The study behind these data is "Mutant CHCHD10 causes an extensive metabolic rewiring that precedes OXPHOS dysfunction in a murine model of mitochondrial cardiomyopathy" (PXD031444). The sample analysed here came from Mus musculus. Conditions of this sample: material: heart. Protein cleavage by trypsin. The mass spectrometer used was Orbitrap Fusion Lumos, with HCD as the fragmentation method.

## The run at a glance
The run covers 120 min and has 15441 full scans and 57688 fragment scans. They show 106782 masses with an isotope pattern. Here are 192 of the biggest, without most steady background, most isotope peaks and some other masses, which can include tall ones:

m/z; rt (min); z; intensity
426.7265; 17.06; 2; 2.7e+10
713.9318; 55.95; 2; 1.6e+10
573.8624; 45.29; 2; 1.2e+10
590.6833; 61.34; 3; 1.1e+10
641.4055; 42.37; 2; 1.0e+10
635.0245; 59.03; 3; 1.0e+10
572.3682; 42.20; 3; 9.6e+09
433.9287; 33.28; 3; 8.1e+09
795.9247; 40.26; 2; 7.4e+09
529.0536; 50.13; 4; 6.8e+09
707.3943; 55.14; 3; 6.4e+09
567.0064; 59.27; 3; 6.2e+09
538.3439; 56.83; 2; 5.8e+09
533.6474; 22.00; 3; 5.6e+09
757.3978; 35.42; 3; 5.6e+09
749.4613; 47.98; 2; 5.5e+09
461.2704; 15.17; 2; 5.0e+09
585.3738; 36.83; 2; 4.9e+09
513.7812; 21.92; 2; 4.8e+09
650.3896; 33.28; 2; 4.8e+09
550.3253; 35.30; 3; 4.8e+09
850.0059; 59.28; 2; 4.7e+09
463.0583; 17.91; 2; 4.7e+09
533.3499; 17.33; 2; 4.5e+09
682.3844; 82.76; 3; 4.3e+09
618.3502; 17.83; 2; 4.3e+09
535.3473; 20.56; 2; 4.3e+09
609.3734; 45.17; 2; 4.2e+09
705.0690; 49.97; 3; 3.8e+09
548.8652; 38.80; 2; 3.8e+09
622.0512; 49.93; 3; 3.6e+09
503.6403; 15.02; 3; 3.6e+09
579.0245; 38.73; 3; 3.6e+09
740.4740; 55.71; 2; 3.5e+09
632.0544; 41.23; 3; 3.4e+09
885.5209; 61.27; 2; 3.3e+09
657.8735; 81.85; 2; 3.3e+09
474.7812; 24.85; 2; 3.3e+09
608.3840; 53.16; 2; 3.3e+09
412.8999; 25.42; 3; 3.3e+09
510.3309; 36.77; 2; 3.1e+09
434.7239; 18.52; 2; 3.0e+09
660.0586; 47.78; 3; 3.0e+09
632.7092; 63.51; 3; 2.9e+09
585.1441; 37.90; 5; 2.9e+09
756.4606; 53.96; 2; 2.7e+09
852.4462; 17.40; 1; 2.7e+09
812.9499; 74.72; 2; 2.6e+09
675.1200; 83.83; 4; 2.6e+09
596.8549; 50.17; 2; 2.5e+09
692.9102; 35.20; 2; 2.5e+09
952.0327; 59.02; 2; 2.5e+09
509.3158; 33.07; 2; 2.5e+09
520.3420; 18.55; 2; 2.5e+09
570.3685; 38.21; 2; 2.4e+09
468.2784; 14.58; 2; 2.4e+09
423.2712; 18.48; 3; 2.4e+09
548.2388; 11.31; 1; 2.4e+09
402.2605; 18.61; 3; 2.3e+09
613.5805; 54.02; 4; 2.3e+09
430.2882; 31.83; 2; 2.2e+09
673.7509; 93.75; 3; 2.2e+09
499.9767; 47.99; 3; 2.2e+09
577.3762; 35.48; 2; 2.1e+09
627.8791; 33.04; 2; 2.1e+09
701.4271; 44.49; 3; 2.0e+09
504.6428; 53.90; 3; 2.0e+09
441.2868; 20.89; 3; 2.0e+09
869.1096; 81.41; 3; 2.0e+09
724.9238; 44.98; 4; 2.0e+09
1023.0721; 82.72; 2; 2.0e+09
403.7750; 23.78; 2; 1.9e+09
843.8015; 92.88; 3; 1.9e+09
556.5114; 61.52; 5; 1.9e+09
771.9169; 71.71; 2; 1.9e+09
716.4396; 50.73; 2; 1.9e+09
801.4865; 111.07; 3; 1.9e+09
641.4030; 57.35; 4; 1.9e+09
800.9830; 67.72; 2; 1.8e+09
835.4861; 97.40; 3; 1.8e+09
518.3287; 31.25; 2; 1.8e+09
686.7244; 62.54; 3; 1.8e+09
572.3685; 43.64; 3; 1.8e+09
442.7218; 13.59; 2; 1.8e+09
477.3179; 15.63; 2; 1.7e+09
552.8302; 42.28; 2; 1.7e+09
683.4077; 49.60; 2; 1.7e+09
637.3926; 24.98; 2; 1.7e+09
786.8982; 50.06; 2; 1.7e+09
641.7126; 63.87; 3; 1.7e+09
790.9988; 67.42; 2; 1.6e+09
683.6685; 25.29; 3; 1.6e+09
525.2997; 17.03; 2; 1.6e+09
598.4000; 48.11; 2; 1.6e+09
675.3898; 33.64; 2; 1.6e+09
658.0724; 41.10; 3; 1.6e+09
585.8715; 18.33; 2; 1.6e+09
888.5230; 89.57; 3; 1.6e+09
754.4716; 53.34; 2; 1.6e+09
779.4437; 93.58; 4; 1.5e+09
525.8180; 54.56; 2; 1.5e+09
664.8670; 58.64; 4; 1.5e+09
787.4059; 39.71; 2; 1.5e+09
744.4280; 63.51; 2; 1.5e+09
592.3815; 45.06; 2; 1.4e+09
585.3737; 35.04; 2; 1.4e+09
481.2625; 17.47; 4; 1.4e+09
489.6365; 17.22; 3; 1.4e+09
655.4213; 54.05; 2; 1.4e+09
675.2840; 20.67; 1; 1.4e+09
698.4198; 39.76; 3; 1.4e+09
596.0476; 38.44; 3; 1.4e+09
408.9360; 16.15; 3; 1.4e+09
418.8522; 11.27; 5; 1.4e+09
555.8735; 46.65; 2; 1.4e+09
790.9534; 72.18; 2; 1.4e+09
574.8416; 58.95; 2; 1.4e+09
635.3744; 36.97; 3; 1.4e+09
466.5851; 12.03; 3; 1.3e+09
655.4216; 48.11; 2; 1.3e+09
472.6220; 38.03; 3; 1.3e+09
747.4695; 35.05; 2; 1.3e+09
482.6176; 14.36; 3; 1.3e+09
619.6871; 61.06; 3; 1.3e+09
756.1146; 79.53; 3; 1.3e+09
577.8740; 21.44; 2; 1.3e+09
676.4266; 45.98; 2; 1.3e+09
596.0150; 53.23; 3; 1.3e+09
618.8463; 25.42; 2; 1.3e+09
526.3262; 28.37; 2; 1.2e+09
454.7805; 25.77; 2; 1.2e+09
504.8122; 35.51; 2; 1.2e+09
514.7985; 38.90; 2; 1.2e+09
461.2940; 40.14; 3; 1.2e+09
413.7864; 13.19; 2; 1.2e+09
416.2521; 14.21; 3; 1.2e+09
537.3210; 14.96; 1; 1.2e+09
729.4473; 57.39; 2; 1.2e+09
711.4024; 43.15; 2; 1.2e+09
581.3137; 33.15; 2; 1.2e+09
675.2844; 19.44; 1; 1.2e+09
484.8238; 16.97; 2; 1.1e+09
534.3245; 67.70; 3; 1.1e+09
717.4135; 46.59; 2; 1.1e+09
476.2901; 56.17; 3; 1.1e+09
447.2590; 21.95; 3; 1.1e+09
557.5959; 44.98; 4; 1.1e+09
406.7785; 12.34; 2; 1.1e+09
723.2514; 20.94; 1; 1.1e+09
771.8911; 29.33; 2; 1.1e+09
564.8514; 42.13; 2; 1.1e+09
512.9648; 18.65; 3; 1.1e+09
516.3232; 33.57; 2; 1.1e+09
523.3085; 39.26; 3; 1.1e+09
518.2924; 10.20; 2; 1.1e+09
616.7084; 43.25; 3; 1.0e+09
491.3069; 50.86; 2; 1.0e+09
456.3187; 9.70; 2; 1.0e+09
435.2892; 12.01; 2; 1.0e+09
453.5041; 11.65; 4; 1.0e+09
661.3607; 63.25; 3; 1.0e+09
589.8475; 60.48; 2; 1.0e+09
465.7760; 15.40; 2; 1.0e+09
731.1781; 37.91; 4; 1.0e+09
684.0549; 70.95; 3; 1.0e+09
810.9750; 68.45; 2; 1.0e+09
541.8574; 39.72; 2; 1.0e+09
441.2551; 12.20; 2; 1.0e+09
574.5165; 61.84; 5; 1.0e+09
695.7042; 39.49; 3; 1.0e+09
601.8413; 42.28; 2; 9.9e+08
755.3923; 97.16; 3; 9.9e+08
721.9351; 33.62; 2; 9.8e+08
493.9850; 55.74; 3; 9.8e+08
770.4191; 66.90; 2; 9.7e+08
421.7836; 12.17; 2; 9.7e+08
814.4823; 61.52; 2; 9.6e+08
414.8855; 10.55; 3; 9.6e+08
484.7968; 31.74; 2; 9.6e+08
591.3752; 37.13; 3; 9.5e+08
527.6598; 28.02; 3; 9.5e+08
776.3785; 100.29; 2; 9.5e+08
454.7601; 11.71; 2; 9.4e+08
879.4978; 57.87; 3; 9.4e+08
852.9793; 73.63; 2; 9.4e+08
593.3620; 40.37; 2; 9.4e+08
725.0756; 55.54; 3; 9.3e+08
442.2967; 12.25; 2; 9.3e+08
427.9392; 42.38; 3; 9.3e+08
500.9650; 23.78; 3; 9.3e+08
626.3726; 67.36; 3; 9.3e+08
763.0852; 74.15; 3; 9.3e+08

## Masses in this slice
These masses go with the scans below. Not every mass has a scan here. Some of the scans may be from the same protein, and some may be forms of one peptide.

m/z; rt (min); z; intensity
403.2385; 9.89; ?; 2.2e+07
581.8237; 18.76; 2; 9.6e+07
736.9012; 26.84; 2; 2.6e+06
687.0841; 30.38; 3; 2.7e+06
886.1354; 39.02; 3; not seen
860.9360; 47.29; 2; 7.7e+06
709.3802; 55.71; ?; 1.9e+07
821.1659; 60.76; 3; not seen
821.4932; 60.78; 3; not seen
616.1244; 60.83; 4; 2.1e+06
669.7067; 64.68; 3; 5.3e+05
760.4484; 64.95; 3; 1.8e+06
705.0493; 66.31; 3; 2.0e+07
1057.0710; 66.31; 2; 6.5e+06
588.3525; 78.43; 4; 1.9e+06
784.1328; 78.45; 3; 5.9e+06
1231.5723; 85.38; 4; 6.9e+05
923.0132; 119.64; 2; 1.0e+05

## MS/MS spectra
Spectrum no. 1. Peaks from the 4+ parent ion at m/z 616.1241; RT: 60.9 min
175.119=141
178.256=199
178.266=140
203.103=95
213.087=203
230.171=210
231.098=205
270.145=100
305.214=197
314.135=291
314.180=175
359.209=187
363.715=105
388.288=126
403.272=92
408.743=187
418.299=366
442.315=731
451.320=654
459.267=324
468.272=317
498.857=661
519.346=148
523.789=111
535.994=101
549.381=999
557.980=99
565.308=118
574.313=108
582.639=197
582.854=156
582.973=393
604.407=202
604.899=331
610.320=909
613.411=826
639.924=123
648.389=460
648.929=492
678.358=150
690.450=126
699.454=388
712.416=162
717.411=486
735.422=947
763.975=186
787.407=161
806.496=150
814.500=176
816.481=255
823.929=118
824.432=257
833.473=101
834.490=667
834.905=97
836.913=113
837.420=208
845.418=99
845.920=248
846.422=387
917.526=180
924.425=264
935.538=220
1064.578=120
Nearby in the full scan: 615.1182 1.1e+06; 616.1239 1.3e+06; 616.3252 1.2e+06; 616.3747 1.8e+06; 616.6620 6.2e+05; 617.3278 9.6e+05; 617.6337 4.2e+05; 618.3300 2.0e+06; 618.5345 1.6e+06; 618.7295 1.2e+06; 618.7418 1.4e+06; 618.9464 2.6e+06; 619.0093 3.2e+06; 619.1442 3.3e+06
Best hit: (tmtpro)-ITESVTETAQTIK(tmtpro)K(tmtpro)
Posterior probability: 0.99
From: Synapse-associated protein 1 (Syap1, Q9D5V6)
Labelled peaks: 451.320 is y1+, 442.315 is y2++, 498.857 is y3++, 549.381 is y4++, 613.411 is y5++, 648.929 is y6++, 699.454 is y7++, 763.975 is y8++, 814.500 is y9++, 418.299 is b1+, 519.346 is b2+, 648.389 is b3+, 735.422 is b4+, 834.490 is b5+, 935.538 is b6+, 1064.578 is b7+, 604.407 is y5-H2O++, 604.899 is y5-NH3++, 639.924 is y6-H2O++, 690.450 is y7-H2O++, 717.411 is b4-H2O+, 816.481 is b5-H2O+, 917.526 is b6-H2O+, 806.496 is a5+, 203.103 is TE-CO internal, 213.087 is TE-H2O internal, 231.098 is TE internal, 305.214 is cleaved tag

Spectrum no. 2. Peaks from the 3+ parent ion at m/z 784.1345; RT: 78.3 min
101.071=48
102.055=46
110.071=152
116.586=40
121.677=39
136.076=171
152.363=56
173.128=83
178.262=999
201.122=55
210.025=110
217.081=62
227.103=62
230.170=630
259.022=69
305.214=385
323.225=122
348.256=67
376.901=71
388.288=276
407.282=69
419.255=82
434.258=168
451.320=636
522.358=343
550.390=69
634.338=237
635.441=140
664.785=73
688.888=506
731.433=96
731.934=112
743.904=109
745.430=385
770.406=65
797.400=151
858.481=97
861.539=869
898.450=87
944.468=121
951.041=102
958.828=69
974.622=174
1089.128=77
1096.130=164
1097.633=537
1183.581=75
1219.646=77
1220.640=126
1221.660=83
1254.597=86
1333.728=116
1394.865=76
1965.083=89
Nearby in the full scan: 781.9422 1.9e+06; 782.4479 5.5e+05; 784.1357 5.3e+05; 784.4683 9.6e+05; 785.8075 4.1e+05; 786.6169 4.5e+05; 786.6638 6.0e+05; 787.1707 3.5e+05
Best hit: (tmtpro)-EAEYFK(tmtpro)LPELAK(tmtpro)
Posterior probability: 0.99
From: Potassium channel tetramerisation domain containing 12b (Kctd12b, Q8C7J6)
Labelled peaks: 451.320 is y1+, 522.358 is y2+, 635.441 is y3+, 861.539 is y5+, 974.622 is y6+, 434.258 is b1+, 634.338 is b3+, 797.400 is b4+, 944.468 is b5+, 688.888 is b6++, 745.430 is b7++, 858.481 is b9++, 227.103 is PE internal, 102.055 is imm. E, 136.076 is imm. Y, 305.214 is cleaved tag

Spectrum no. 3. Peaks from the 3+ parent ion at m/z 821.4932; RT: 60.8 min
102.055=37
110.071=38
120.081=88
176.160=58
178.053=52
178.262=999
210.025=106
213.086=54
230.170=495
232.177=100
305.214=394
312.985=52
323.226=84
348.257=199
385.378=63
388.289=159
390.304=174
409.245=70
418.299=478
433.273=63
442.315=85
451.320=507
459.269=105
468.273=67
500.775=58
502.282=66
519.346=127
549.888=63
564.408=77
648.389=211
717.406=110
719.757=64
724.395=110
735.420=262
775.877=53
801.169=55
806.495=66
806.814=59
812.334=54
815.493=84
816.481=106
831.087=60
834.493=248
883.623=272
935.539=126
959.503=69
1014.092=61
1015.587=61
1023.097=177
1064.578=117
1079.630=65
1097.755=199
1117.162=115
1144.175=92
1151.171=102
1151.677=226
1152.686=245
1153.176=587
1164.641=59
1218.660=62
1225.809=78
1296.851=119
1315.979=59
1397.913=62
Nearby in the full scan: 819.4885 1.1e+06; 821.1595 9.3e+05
Best hit: (tmtpro)-ITESVTETAQTIK(tmtpro)K(tmtpro) as its M+1 isotope
Posterior probability: 0.99
From: Synapse-associated protein 1 (Syap1, Q9D5V6)
Labelled peaks: 451.320 is y1+, 883.623 is y2+, 442.315 is y2++, 1097.755 is y4+, 1225.809 is y5+, 1296.851 is y6+, 418.299 is b1+, 519.346 is b2+, 648.389 is b3+, 735.420 is b4+, 834.493 is b5+, 935.539 is b6+, 1064.578 is b7+, 717.406 is b4-H2O+, 816.481 is b5-H2O+, 1218.660 is b9-H2O+, 390.304 is a1+, 806.495 is a5+, 815.493 is precursor-NH3+++, 102.055 is imm. E, 305.214 is cleaved tag

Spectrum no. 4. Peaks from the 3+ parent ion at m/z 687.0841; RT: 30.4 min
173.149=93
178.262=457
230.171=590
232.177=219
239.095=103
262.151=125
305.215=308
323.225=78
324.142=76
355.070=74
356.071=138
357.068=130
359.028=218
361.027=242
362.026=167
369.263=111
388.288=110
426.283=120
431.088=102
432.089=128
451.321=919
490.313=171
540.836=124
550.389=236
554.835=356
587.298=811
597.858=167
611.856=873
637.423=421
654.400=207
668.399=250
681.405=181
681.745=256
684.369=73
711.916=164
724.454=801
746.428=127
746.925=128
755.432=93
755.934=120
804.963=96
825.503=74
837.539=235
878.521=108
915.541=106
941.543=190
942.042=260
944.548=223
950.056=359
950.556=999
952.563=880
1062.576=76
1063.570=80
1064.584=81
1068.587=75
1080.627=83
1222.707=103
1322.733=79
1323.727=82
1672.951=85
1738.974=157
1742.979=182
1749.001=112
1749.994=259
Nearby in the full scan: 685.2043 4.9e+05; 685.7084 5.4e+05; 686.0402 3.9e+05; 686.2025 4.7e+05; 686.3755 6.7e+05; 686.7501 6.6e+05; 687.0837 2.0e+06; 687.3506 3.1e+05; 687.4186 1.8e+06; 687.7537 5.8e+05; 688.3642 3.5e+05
Best hit: (tmtpro)-K(tmtpro)NQENISSVK(tmtpro)
Posterior probability: 0.99
From: Nebulette (Nebl, B7ZCI2)
Labelled peaks: 451.321 is y1+, 550.389 is y2+, 637.423 is y3+, 724.454 is y4+, 837.539 is y5+, 1080.627 is y7+, 1322.733 is y9+, 369.263 is b1++, 426.283 is b2++, 490.313 is b3++, 554.835 is b4++, 1222.707 is b5+, 611.856 is b5++, 668.399 is b6++, 711.916 is b7++, 755.432 is b8++, 804.963 is b9++, 746.428 is b8-H2O++, 746.925 is b8-NH3++, 681.405 is precursor-NH3+++, 305.215 is cleaved tag, 681.745 is precursor-NH3+++ M+1, 755.934 is b8++ M+1, 1323.727 is y9+ M+1

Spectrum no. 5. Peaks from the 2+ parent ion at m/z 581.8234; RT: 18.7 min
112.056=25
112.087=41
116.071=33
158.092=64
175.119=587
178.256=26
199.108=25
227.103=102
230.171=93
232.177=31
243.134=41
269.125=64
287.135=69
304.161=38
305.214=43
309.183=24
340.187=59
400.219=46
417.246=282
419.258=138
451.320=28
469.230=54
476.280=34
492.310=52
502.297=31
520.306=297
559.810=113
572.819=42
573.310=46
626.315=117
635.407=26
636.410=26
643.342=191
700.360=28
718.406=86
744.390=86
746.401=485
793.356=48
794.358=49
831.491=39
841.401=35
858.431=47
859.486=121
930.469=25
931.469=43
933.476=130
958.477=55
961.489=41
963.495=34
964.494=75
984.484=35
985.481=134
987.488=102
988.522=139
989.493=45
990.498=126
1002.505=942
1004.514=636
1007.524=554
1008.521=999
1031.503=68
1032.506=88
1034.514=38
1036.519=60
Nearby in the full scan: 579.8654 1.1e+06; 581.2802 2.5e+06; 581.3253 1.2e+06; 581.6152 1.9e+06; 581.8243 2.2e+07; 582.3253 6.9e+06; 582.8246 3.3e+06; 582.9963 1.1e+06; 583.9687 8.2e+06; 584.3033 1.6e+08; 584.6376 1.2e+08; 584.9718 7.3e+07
Best hit: (tmtpro)-NTPEIER
Posterior probability: 0.98
From: Nebulette (Nebl, B7ZCI2)
Labelled peaks: 175.119 is y1+, 304.161 is y2+, 417.246 is y3+, 643.342 is y5+, 744.390 is y6+, 419.258 is b1+, 520.306 is b2+, 746.401 is b4+, 859.486 is b5+, 988.522 is b6+, 158.092 is y1-NH3+, 287.135 is y2-NH3+, 400.219 is y3-NH3+, 626.315 is y5-NH3+, 502.297 is b2-H2O+, 492.310 is a2+, 718.406 is a4+, 831.491 is a5+, 572.819 is precursor-H2O++, 573.310 is precursor-NH3++, 340.187 is PEI internal, 469.230 is PEIE internal, 112.087 is imm. R-NH3, 305.214 is cleaved tag

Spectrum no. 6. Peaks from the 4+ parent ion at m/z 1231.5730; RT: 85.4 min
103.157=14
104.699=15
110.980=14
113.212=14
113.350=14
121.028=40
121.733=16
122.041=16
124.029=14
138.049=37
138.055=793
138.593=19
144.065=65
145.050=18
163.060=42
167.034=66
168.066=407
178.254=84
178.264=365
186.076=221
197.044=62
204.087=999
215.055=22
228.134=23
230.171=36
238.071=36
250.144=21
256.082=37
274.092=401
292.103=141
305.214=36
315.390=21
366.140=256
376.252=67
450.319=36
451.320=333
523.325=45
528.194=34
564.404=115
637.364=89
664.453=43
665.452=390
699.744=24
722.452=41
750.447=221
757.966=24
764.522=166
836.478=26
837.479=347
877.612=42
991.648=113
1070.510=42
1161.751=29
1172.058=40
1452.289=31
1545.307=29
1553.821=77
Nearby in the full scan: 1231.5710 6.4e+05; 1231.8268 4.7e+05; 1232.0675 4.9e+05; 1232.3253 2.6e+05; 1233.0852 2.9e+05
Best hit: no confident match

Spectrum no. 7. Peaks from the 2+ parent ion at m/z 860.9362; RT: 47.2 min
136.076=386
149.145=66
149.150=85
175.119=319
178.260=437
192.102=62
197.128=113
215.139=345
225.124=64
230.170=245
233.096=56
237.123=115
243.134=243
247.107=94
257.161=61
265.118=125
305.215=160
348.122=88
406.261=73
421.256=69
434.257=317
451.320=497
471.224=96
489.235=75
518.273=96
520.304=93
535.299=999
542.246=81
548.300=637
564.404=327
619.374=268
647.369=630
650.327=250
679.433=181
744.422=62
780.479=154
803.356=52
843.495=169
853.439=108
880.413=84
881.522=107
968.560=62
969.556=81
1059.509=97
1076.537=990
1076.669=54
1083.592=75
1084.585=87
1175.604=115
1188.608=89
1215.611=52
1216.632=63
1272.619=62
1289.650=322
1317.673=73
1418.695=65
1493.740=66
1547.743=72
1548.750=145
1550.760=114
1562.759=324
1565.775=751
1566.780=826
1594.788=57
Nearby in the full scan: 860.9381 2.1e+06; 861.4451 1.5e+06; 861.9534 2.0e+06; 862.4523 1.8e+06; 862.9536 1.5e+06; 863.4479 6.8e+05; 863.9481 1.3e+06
Best hit: EIYTMDSTTDIK(tmtpro)
Posterior probability: 0.99
From: Lysosome-associated membrane glycoprotein 1 (Lamp1, P11438)
Labelled peaks: 451.320 is y1+, 564.404 is y2+, 679.433 is y3+, 780.479 is y4+, 881.522 is y5+, 968.560 is y6+, 1083.592 is y7+, 243.134 is b2+, 225.124 is b2-H2O+, 489.235 is b4-H2O+, 215.139 is a2+, 136.076 is imm. Y, 305.215 is cleaved tag

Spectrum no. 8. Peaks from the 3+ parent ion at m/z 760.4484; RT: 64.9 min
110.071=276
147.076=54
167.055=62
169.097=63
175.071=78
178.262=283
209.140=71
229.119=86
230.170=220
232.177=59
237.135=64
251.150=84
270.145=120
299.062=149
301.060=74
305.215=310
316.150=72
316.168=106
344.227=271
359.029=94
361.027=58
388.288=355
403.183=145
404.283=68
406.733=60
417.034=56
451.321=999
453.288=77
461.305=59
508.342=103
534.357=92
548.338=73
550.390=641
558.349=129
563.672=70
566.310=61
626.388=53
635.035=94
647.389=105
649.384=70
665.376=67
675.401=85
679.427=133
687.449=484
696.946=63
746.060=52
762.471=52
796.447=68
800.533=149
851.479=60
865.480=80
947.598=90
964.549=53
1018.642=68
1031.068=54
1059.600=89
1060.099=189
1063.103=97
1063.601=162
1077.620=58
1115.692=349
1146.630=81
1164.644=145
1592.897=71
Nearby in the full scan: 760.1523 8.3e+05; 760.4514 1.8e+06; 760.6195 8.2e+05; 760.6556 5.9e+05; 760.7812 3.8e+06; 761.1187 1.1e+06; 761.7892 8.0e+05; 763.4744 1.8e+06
Best hit: SSLDLDK(tmtpro)TPAFLHVK(tmtpro)
Posterior probability: 0.99
From: Nebulette (Nebl, B7ZCI2)
Labelled peaks: 451.321 is y1+, 550.390 is y2+, 687.449 is y3+, 344.227 is y3++, 800.533 is y4+, 947.598 is y5+, 1018.642 is y6+, 1115.692 is y7+, 558.349 is y7++, 175.071 is b2+, 403.183 is b4+, 1063.601 is b7+, 1164.644 is b8+, 1592.897 is b12+, 865.480 is b13++, 270.145 is b3-H2O+, 1146.630 is b8-H2O+, 147.076 is a2+, 169.097 is PA internal, 209.140 is HV-CO internal, 229.119 is LD internal, 237.135 is HV internal, 251.150 is LH internal, 316.150 is SLD internal, 316.168 is PAF internal, 534.357 is K(tmtpro)T internal, 548.338 is DK(tmtpro) internal, 566.310 is PAFLH internal, 649.384 is DK(tmtpro)T internal, 665.376 is PAFLHV internal, 762.471 is LDK(tmtpro)T internal, 110.071 is imm. H, 305.215 is cleaved tag

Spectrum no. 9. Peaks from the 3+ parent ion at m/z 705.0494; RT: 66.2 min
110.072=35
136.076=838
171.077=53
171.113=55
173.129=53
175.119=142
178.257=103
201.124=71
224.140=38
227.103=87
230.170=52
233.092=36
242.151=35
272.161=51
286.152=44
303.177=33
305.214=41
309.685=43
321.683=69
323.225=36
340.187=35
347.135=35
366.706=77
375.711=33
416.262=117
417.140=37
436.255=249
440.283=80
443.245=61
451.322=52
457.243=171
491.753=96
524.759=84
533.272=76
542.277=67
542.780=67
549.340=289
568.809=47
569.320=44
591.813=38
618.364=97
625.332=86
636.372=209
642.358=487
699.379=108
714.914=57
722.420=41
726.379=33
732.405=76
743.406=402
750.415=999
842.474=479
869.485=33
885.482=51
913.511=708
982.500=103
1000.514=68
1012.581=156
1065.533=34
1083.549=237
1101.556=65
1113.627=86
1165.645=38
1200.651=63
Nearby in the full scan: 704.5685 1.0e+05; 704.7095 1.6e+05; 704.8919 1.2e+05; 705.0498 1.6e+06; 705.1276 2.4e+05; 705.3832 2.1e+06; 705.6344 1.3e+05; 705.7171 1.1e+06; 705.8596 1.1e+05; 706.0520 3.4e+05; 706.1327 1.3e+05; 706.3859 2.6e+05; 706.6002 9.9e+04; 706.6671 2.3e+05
Best hit: (tmtpro)-MLSNYSTVAVTPEIQR
Posterior probability: 0.99
From: Nebulette (Nebl, B7ZCI2)
Labelled peaks: 175.119 is y1+, 303.177 is y2+, 416.262 is y3+, 642.358 is y5+, 321.683 is y5++, 743.406 is y6+, 842.474 is y7+, 913.511 is y8+, 1012.581 is y9+, 1113.627 is y10+, 1200.651 is y11+, 436.255 is b1+, 549.340 is b2+, 636.372 is b3+, 750.415 is b4+, 1000.514 is b6+, 1101.556 is b7+, 286.152 is y2-NH3+, 625.332 is y5-NH3+, 726.379 is y6-NH3+, 618.364 is b3-H2O+, 732.405 is b4-H2O+, 982.500 is b6-H2O+, 1083.549 is b7-H2O+, 722.420 is a4+, 699.379 is precursor-NH3+++, 171.113 is VA internal, 173.129 is LS-CO internal, 201.124 is LS internal, 227.103 is PE internal, 242.151 is IQ internal, 272.161 is TVA internal, 340.187 is PEI internal, 136.076 is imm. Y, 305.214 is cleaved tag

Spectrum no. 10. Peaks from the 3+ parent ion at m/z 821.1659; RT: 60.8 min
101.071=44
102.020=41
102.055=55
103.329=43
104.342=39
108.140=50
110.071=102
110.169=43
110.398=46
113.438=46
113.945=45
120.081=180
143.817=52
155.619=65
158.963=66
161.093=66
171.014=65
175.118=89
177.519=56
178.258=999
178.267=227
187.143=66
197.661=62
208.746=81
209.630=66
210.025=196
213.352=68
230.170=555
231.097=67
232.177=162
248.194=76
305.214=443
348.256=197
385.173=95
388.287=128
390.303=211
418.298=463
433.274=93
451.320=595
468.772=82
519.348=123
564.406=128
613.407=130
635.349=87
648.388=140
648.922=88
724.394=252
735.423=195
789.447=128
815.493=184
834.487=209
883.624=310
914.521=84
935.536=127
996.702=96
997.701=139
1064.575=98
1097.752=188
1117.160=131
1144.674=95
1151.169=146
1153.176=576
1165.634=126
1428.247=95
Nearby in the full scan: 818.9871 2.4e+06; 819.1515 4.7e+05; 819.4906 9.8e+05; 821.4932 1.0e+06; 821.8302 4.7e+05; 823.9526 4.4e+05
Same neutral mass as scan 1, at another charge and at about the same time. Recurring here: that scan's b3+, b4+, b5+, b6+, b7+, y1+, y5++ and y6++.
Best hit: (tmtpro)-ITESVTETAQTIK(tmtpro)K(tmtpro)
Posterior probability: 0.99
From: Synapse-associated protein 1 (Syap1, Q9D5V6)
Labelled peaks: 451.320 is y1+, 883.624 is y2+, 996.702 is y3+, 1097.752 is y4+, 613.407 is y5++, 648.922 is y6++, 418.298 is b1+, 519.348 is b2+, 648.388 is b3+, 735.423 is b4+, 834.487 is b5+, 935.536 is b6+, 1064.575 is b7+, 1165.634 is b8+, 390.303 is a1+, 815.493 is precursor-NH3+++, 101.071 is imm. Q, 102.055 is imm. E, 305.214 is cleaved tag

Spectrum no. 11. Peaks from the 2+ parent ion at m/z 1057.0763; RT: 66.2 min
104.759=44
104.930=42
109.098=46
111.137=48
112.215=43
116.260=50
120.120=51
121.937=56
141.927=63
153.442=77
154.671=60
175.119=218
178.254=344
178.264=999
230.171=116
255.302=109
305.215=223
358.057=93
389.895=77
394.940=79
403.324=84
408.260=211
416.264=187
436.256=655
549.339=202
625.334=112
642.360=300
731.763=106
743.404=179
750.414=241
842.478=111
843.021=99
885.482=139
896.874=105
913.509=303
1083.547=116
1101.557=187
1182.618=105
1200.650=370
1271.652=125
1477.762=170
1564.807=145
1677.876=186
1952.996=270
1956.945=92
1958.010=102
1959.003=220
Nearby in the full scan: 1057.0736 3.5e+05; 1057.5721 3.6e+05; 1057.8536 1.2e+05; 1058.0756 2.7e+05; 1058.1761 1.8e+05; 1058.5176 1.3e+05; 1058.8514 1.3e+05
Same neutral mass as scan 9, at another charge and at about the same time. The peaks in common include that scan's b7+, y1+, y3+, y5+, y6+, y7+, y8+ and y11+.
Best hit: (tmtpro)-MLSNYSTVAVTPEIQR
Posterior probability: 0.90
From: Nebulette (Nebl, B7ZCI2)
Labelled peaks: 175.119 is y1+, 416.264 is y3+, 642.360 is y5+, 743.404 is y6+, 842.478 is y7+, 913.509 is y8+, 1200.650 is y11+, 1477.762 is y13+, 1564.807 is y14+, 1677.876 is y15+, 436.256 is b1+, 549.339 is b2+, 750.414 is b4+, 1101.557 is b7+, 1271.652 is b9+, 625.334 is y5-NH3+, 1083.547 is b7-H2O+, 1182.618 is b8-H2O+, 408.260 is a1+, 305.215 is cleaved tag

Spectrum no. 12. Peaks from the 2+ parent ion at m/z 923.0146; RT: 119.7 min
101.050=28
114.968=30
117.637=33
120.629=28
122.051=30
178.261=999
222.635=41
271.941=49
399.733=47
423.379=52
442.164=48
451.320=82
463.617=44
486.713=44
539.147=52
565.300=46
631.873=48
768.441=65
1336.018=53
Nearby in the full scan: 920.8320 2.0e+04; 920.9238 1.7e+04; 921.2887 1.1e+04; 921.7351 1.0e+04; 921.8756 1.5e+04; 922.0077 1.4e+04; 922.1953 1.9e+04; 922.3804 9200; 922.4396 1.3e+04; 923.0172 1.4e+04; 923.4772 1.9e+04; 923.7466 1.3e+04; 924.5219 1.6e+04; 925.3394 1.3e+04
Best hit: unassigned

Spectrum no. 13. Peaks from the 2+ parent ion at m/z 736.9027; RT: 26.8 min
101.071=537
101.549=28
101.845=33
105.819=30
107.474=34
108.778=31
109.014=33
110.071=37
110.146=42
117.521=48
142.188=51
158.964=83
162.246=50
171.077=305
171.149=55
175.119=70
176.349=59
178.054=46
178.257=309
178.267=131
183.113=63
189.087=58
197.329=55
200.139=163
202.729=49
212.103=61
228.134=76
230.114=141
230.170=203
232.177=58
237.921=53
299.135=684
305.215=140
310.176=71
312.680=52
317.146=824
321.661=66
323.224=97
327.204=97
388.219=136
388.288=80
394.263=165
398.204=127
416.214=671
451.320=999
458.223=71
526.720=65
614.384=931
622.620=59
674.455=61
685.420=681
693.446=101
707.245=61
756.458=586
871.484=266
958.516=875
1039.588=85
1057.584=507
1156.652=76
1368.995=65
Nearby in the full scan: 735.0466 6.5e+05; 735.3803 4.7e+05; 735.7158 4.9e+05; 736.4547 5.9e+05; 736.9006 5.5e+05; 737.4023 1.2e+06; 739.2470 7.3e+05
Best hit: STQVVSDAAYK(tmtpro)
Posterior probability: 0.99
From: Nebulette (Nebl, B7ZCI2)
Labelled peaks: 451.320 is y1+, 614.384 is y2+, 685.420 is y3+, 756.458 is y4+, 871.484 is y5+, 958.516 is y6+, 1057.584 is y7+, 1156.652 is y8+, 189.087 is b2+, 317.146 is b3+, 416.214 is b4+, 171.077 is b2-H2O+, 299.135 is b3-H2O+, 398.204 is b4-H2O+, 388.219 is a4+, 200.139 is QV-CO internal, 212.103 is TQ-H2O internal, 228.134 is QV internal, 230.114 is TQ internal, 327.204 is QVV internal, 101.071 is imm. Q, 305.215 is cleaved tag

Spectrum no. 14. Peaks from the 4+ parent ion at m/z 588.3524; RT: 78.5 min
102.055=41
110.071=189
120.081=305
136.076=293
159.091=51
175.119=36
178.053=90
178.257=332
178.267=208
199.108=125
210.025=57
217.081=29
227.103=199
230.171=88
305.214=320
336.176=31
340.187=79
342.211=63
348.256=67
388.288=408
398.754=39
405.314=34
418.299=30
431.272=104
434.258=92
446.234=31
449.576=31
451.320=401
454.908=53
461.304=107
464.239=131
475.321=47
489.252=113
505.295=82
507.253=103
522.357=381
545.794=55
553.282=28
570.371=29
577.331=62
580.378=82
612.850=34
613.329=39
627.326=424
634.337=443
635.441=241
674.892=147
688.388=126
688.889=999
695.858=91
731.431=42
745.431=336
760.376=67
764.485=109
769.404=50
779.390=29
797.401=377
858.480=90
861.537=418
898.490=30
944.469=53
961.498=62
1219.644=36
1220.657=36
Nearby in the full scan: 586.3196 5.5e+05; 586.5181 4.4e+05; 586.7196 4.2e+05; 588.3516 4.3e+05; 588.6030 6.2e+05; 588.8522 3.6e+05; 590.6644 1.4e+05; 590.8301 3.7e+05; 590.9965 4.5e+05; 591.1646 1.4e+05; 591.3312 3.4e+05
Same neutral mass as scan 2, in a different charge state and at about the same time. Recurring here: that scan's b5+, b6++, b7++, b9++, y1+, y2+, y3+ and y5+.
Best hit: (tmtpro)-EAEYFK(tmtpro)LPELAK(tmtpro)
Posterior probability: 0.99
From: Potassium channel tetramerisation domain containing 12b (Kctd12b, Q8C7J6)
Labelled peaks: 451.320 is y1+, 522.357 is y2+, 635.441 is y3+, 764.485 is y4+, 861.537 is y5+, 431.272 is y5++, 434.258 is b1+, 505.295 is b2+, 634.337 is b3+, 797.401 is b4+, 944.469 is b5+, 688.889 is b6++, 745.431 is b7++, 858.480 is b9++, 779.390 is b4-H2O+, 769.404 is a4+, 199.108 is PE-CO internal, 227.103 is PE internal, 340.187 is LPE internal, 580.378 is FK(tmtpro) internal, 102.055 is imm. E, 120.081 is imm. F, 136.076 is imm. Y, 305.214 is cleaved tag

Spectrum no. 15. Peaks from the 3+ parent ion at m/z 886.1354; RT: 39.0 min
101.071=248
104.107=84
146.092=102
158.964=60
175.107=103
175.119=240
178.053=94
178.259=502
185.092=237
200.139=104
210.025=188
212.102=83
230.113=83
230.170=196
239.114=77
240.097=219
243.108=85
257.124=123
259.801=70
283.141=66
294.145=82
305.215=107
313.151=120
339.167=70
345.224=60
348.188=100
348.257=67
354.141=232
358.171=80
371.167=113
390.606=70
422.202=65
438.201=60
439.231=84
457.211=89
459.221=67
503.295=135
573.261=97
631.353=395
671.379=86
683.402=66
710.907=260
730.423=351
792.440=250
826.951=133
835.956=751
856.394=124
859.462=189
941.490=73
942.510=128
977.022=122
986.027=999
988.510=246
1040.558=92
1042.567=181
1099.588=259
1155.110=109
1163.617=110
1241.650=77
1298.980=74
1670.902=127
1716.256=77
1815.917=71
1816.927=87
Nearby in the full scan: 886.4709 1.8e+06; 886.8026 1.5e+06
Best hit: TTQQNISNVSYK(tmtpro)EEVGAGTAVR
Posterior probability: 0.99
From: Nebulette (Nebl, B7ZCI2)
Labelled peaks: 175.119 is y1+, 345.224 is y3+, 503.295 is y5+, 631.353 is y7+, 730.423 is y8+, 859.462 is y9+, 988.510 is y10+, 710.907 is y11++, 792.440 is y12++, 1670.902 is y13+, 835.956 is y13++, 942.510 is y15++, 986.027 is y16++, 1042.567 is y17++, 1099.588 is y18++, 1163.617 is y19++, 459.221 is b4+, 573.261 is b5+, 1241.650 is b21++, 826.951 is y13-H2O++, 977.022 is y16-H2O++, 1155.110 is y19-NH3++, 185.092 is b2-H2O+, 313.151 is b3-H2O+, 175.107 is a2+, 212.102 is TQ-H2O internal, 230.113 is TQ internal, 243.108 is QN internal, 257.124 is QQ internal, 358.171 is TQQ internal, 371.167 is QQN internal, 683.402 is SYK(tmtpro) internal, 101.071 is imm. Q, 305.215 is cleaved tag

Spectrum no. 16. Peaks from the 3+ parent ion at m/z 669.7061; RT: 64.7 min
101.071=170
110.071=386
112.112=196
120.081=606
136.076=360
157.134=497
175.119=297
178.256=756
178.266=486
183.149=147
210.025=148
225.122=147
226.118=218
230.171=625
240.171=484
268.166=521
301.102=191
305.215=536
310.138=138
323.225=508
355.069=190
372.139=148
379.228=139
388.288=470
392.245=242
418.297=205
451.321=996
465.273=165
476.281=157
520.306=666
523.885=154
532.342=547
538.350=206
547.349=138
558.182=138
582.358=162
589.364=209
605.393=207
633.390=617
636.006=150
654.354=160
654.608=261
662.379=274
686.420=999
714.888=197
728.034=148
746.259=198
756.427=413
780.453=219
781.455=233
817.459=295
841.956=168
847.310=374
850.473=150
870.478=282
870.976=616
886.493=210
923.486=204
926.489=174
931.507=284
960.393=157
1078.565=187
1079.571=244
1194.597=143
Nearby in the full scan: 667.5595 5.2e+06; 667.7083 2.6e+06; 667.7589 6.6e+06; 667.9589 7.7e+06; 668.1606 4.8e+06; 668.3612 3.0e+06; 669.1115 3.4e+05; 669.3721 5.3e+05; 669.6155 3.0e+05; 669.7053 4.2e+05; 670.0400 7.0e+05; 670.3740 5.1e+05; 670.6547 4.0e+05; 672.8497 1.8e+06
Best hit: (tmtpro)-VANPPSDADGQSLK(tmtpro)
Posterior probability: 0.40
Next best: none of these [0.60]
From: MAX gene-associated protein (Mga, A2AWL7), if the peptide is right
Labelled peaks: 451.321 is y1+, 476.281 is y6++, 589.364 is b3+, 686.420 is b4+, 101.071 is imm. Q, 305.215 is cleaved tag

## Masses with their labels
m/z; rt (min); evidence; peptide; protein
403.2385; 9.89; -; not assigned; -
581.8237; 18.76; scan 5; (tmtpro)-NTPEIER; Nebl
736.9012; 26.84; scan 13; STQVVSDAAYK(tmtpro); Nebl
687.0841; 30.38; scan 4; (tmtpro)-K(tmtpro)NQENISSVK(tmtpro); Nebl
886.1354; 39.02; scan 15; TTQQNISNVSYK(tmtpro)EEVGAGTAVR; Nebl
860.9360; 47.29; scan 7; EIYTMDSTTDIK(tmtpro); Lamp1
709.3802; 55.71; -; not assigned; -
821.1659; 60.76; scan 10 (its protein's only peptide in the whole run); (tmtpro)-ITESVTETAQTIK(tmtpro)K(tmtpro); Syap1 (rests on one peptide)
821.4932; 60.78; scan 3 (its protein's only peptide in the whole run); (tmtpro)-ITESVTETAQTIK(tmtpro)K(tmtpro) as its M+1 isotope; Syap1 (rests on one peptide)
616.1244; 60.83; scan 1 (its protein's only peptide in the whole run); (tmtpro)-ITESVTETAQTIK(tmtpro)K(tmtpro); Syap1 (rests on one peptide)
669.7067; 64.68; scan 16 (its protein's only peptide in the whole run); (tmtpro)-VANPPSDADGQSLK(tmtpro) (only a guess); Mga, if the peptide is right (rests on one peptide)
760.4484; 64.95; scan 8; SSLDLDK(tmtpro)TPAFLHVK(tmtpro); Nebl
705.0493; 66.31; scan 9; (tmtpro)-MLSNYSTVAVTPEIQR; Nebl
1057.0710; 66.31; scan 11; (tmtpro)-MLSNYSTVAVTPEIQR; Nebl
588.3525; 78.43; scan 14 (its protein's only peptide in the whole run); (tmtpro)-EAEYFK(tmtpro)LPELAK(tmtpro); Kctd12b (rests on one peptide)
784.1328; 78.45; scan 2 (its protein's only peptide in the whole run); (tmtpro)-EAEYFK(tmtpro)LPELAK(tmtpro); Kctd12b (rests on one peptide)
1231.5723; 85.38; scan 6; not assigned; -
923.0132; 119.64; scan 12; not assigned; -

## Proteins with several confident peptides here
- Scans 4, 5, 8, 9, 11, 13 and 15: 6 peptides of Nebulette (Nebl, B7ZCI2). These scans cover residues 387-401, 567-582, 585-613, 740-749 and 812-822 of its 1014 residues.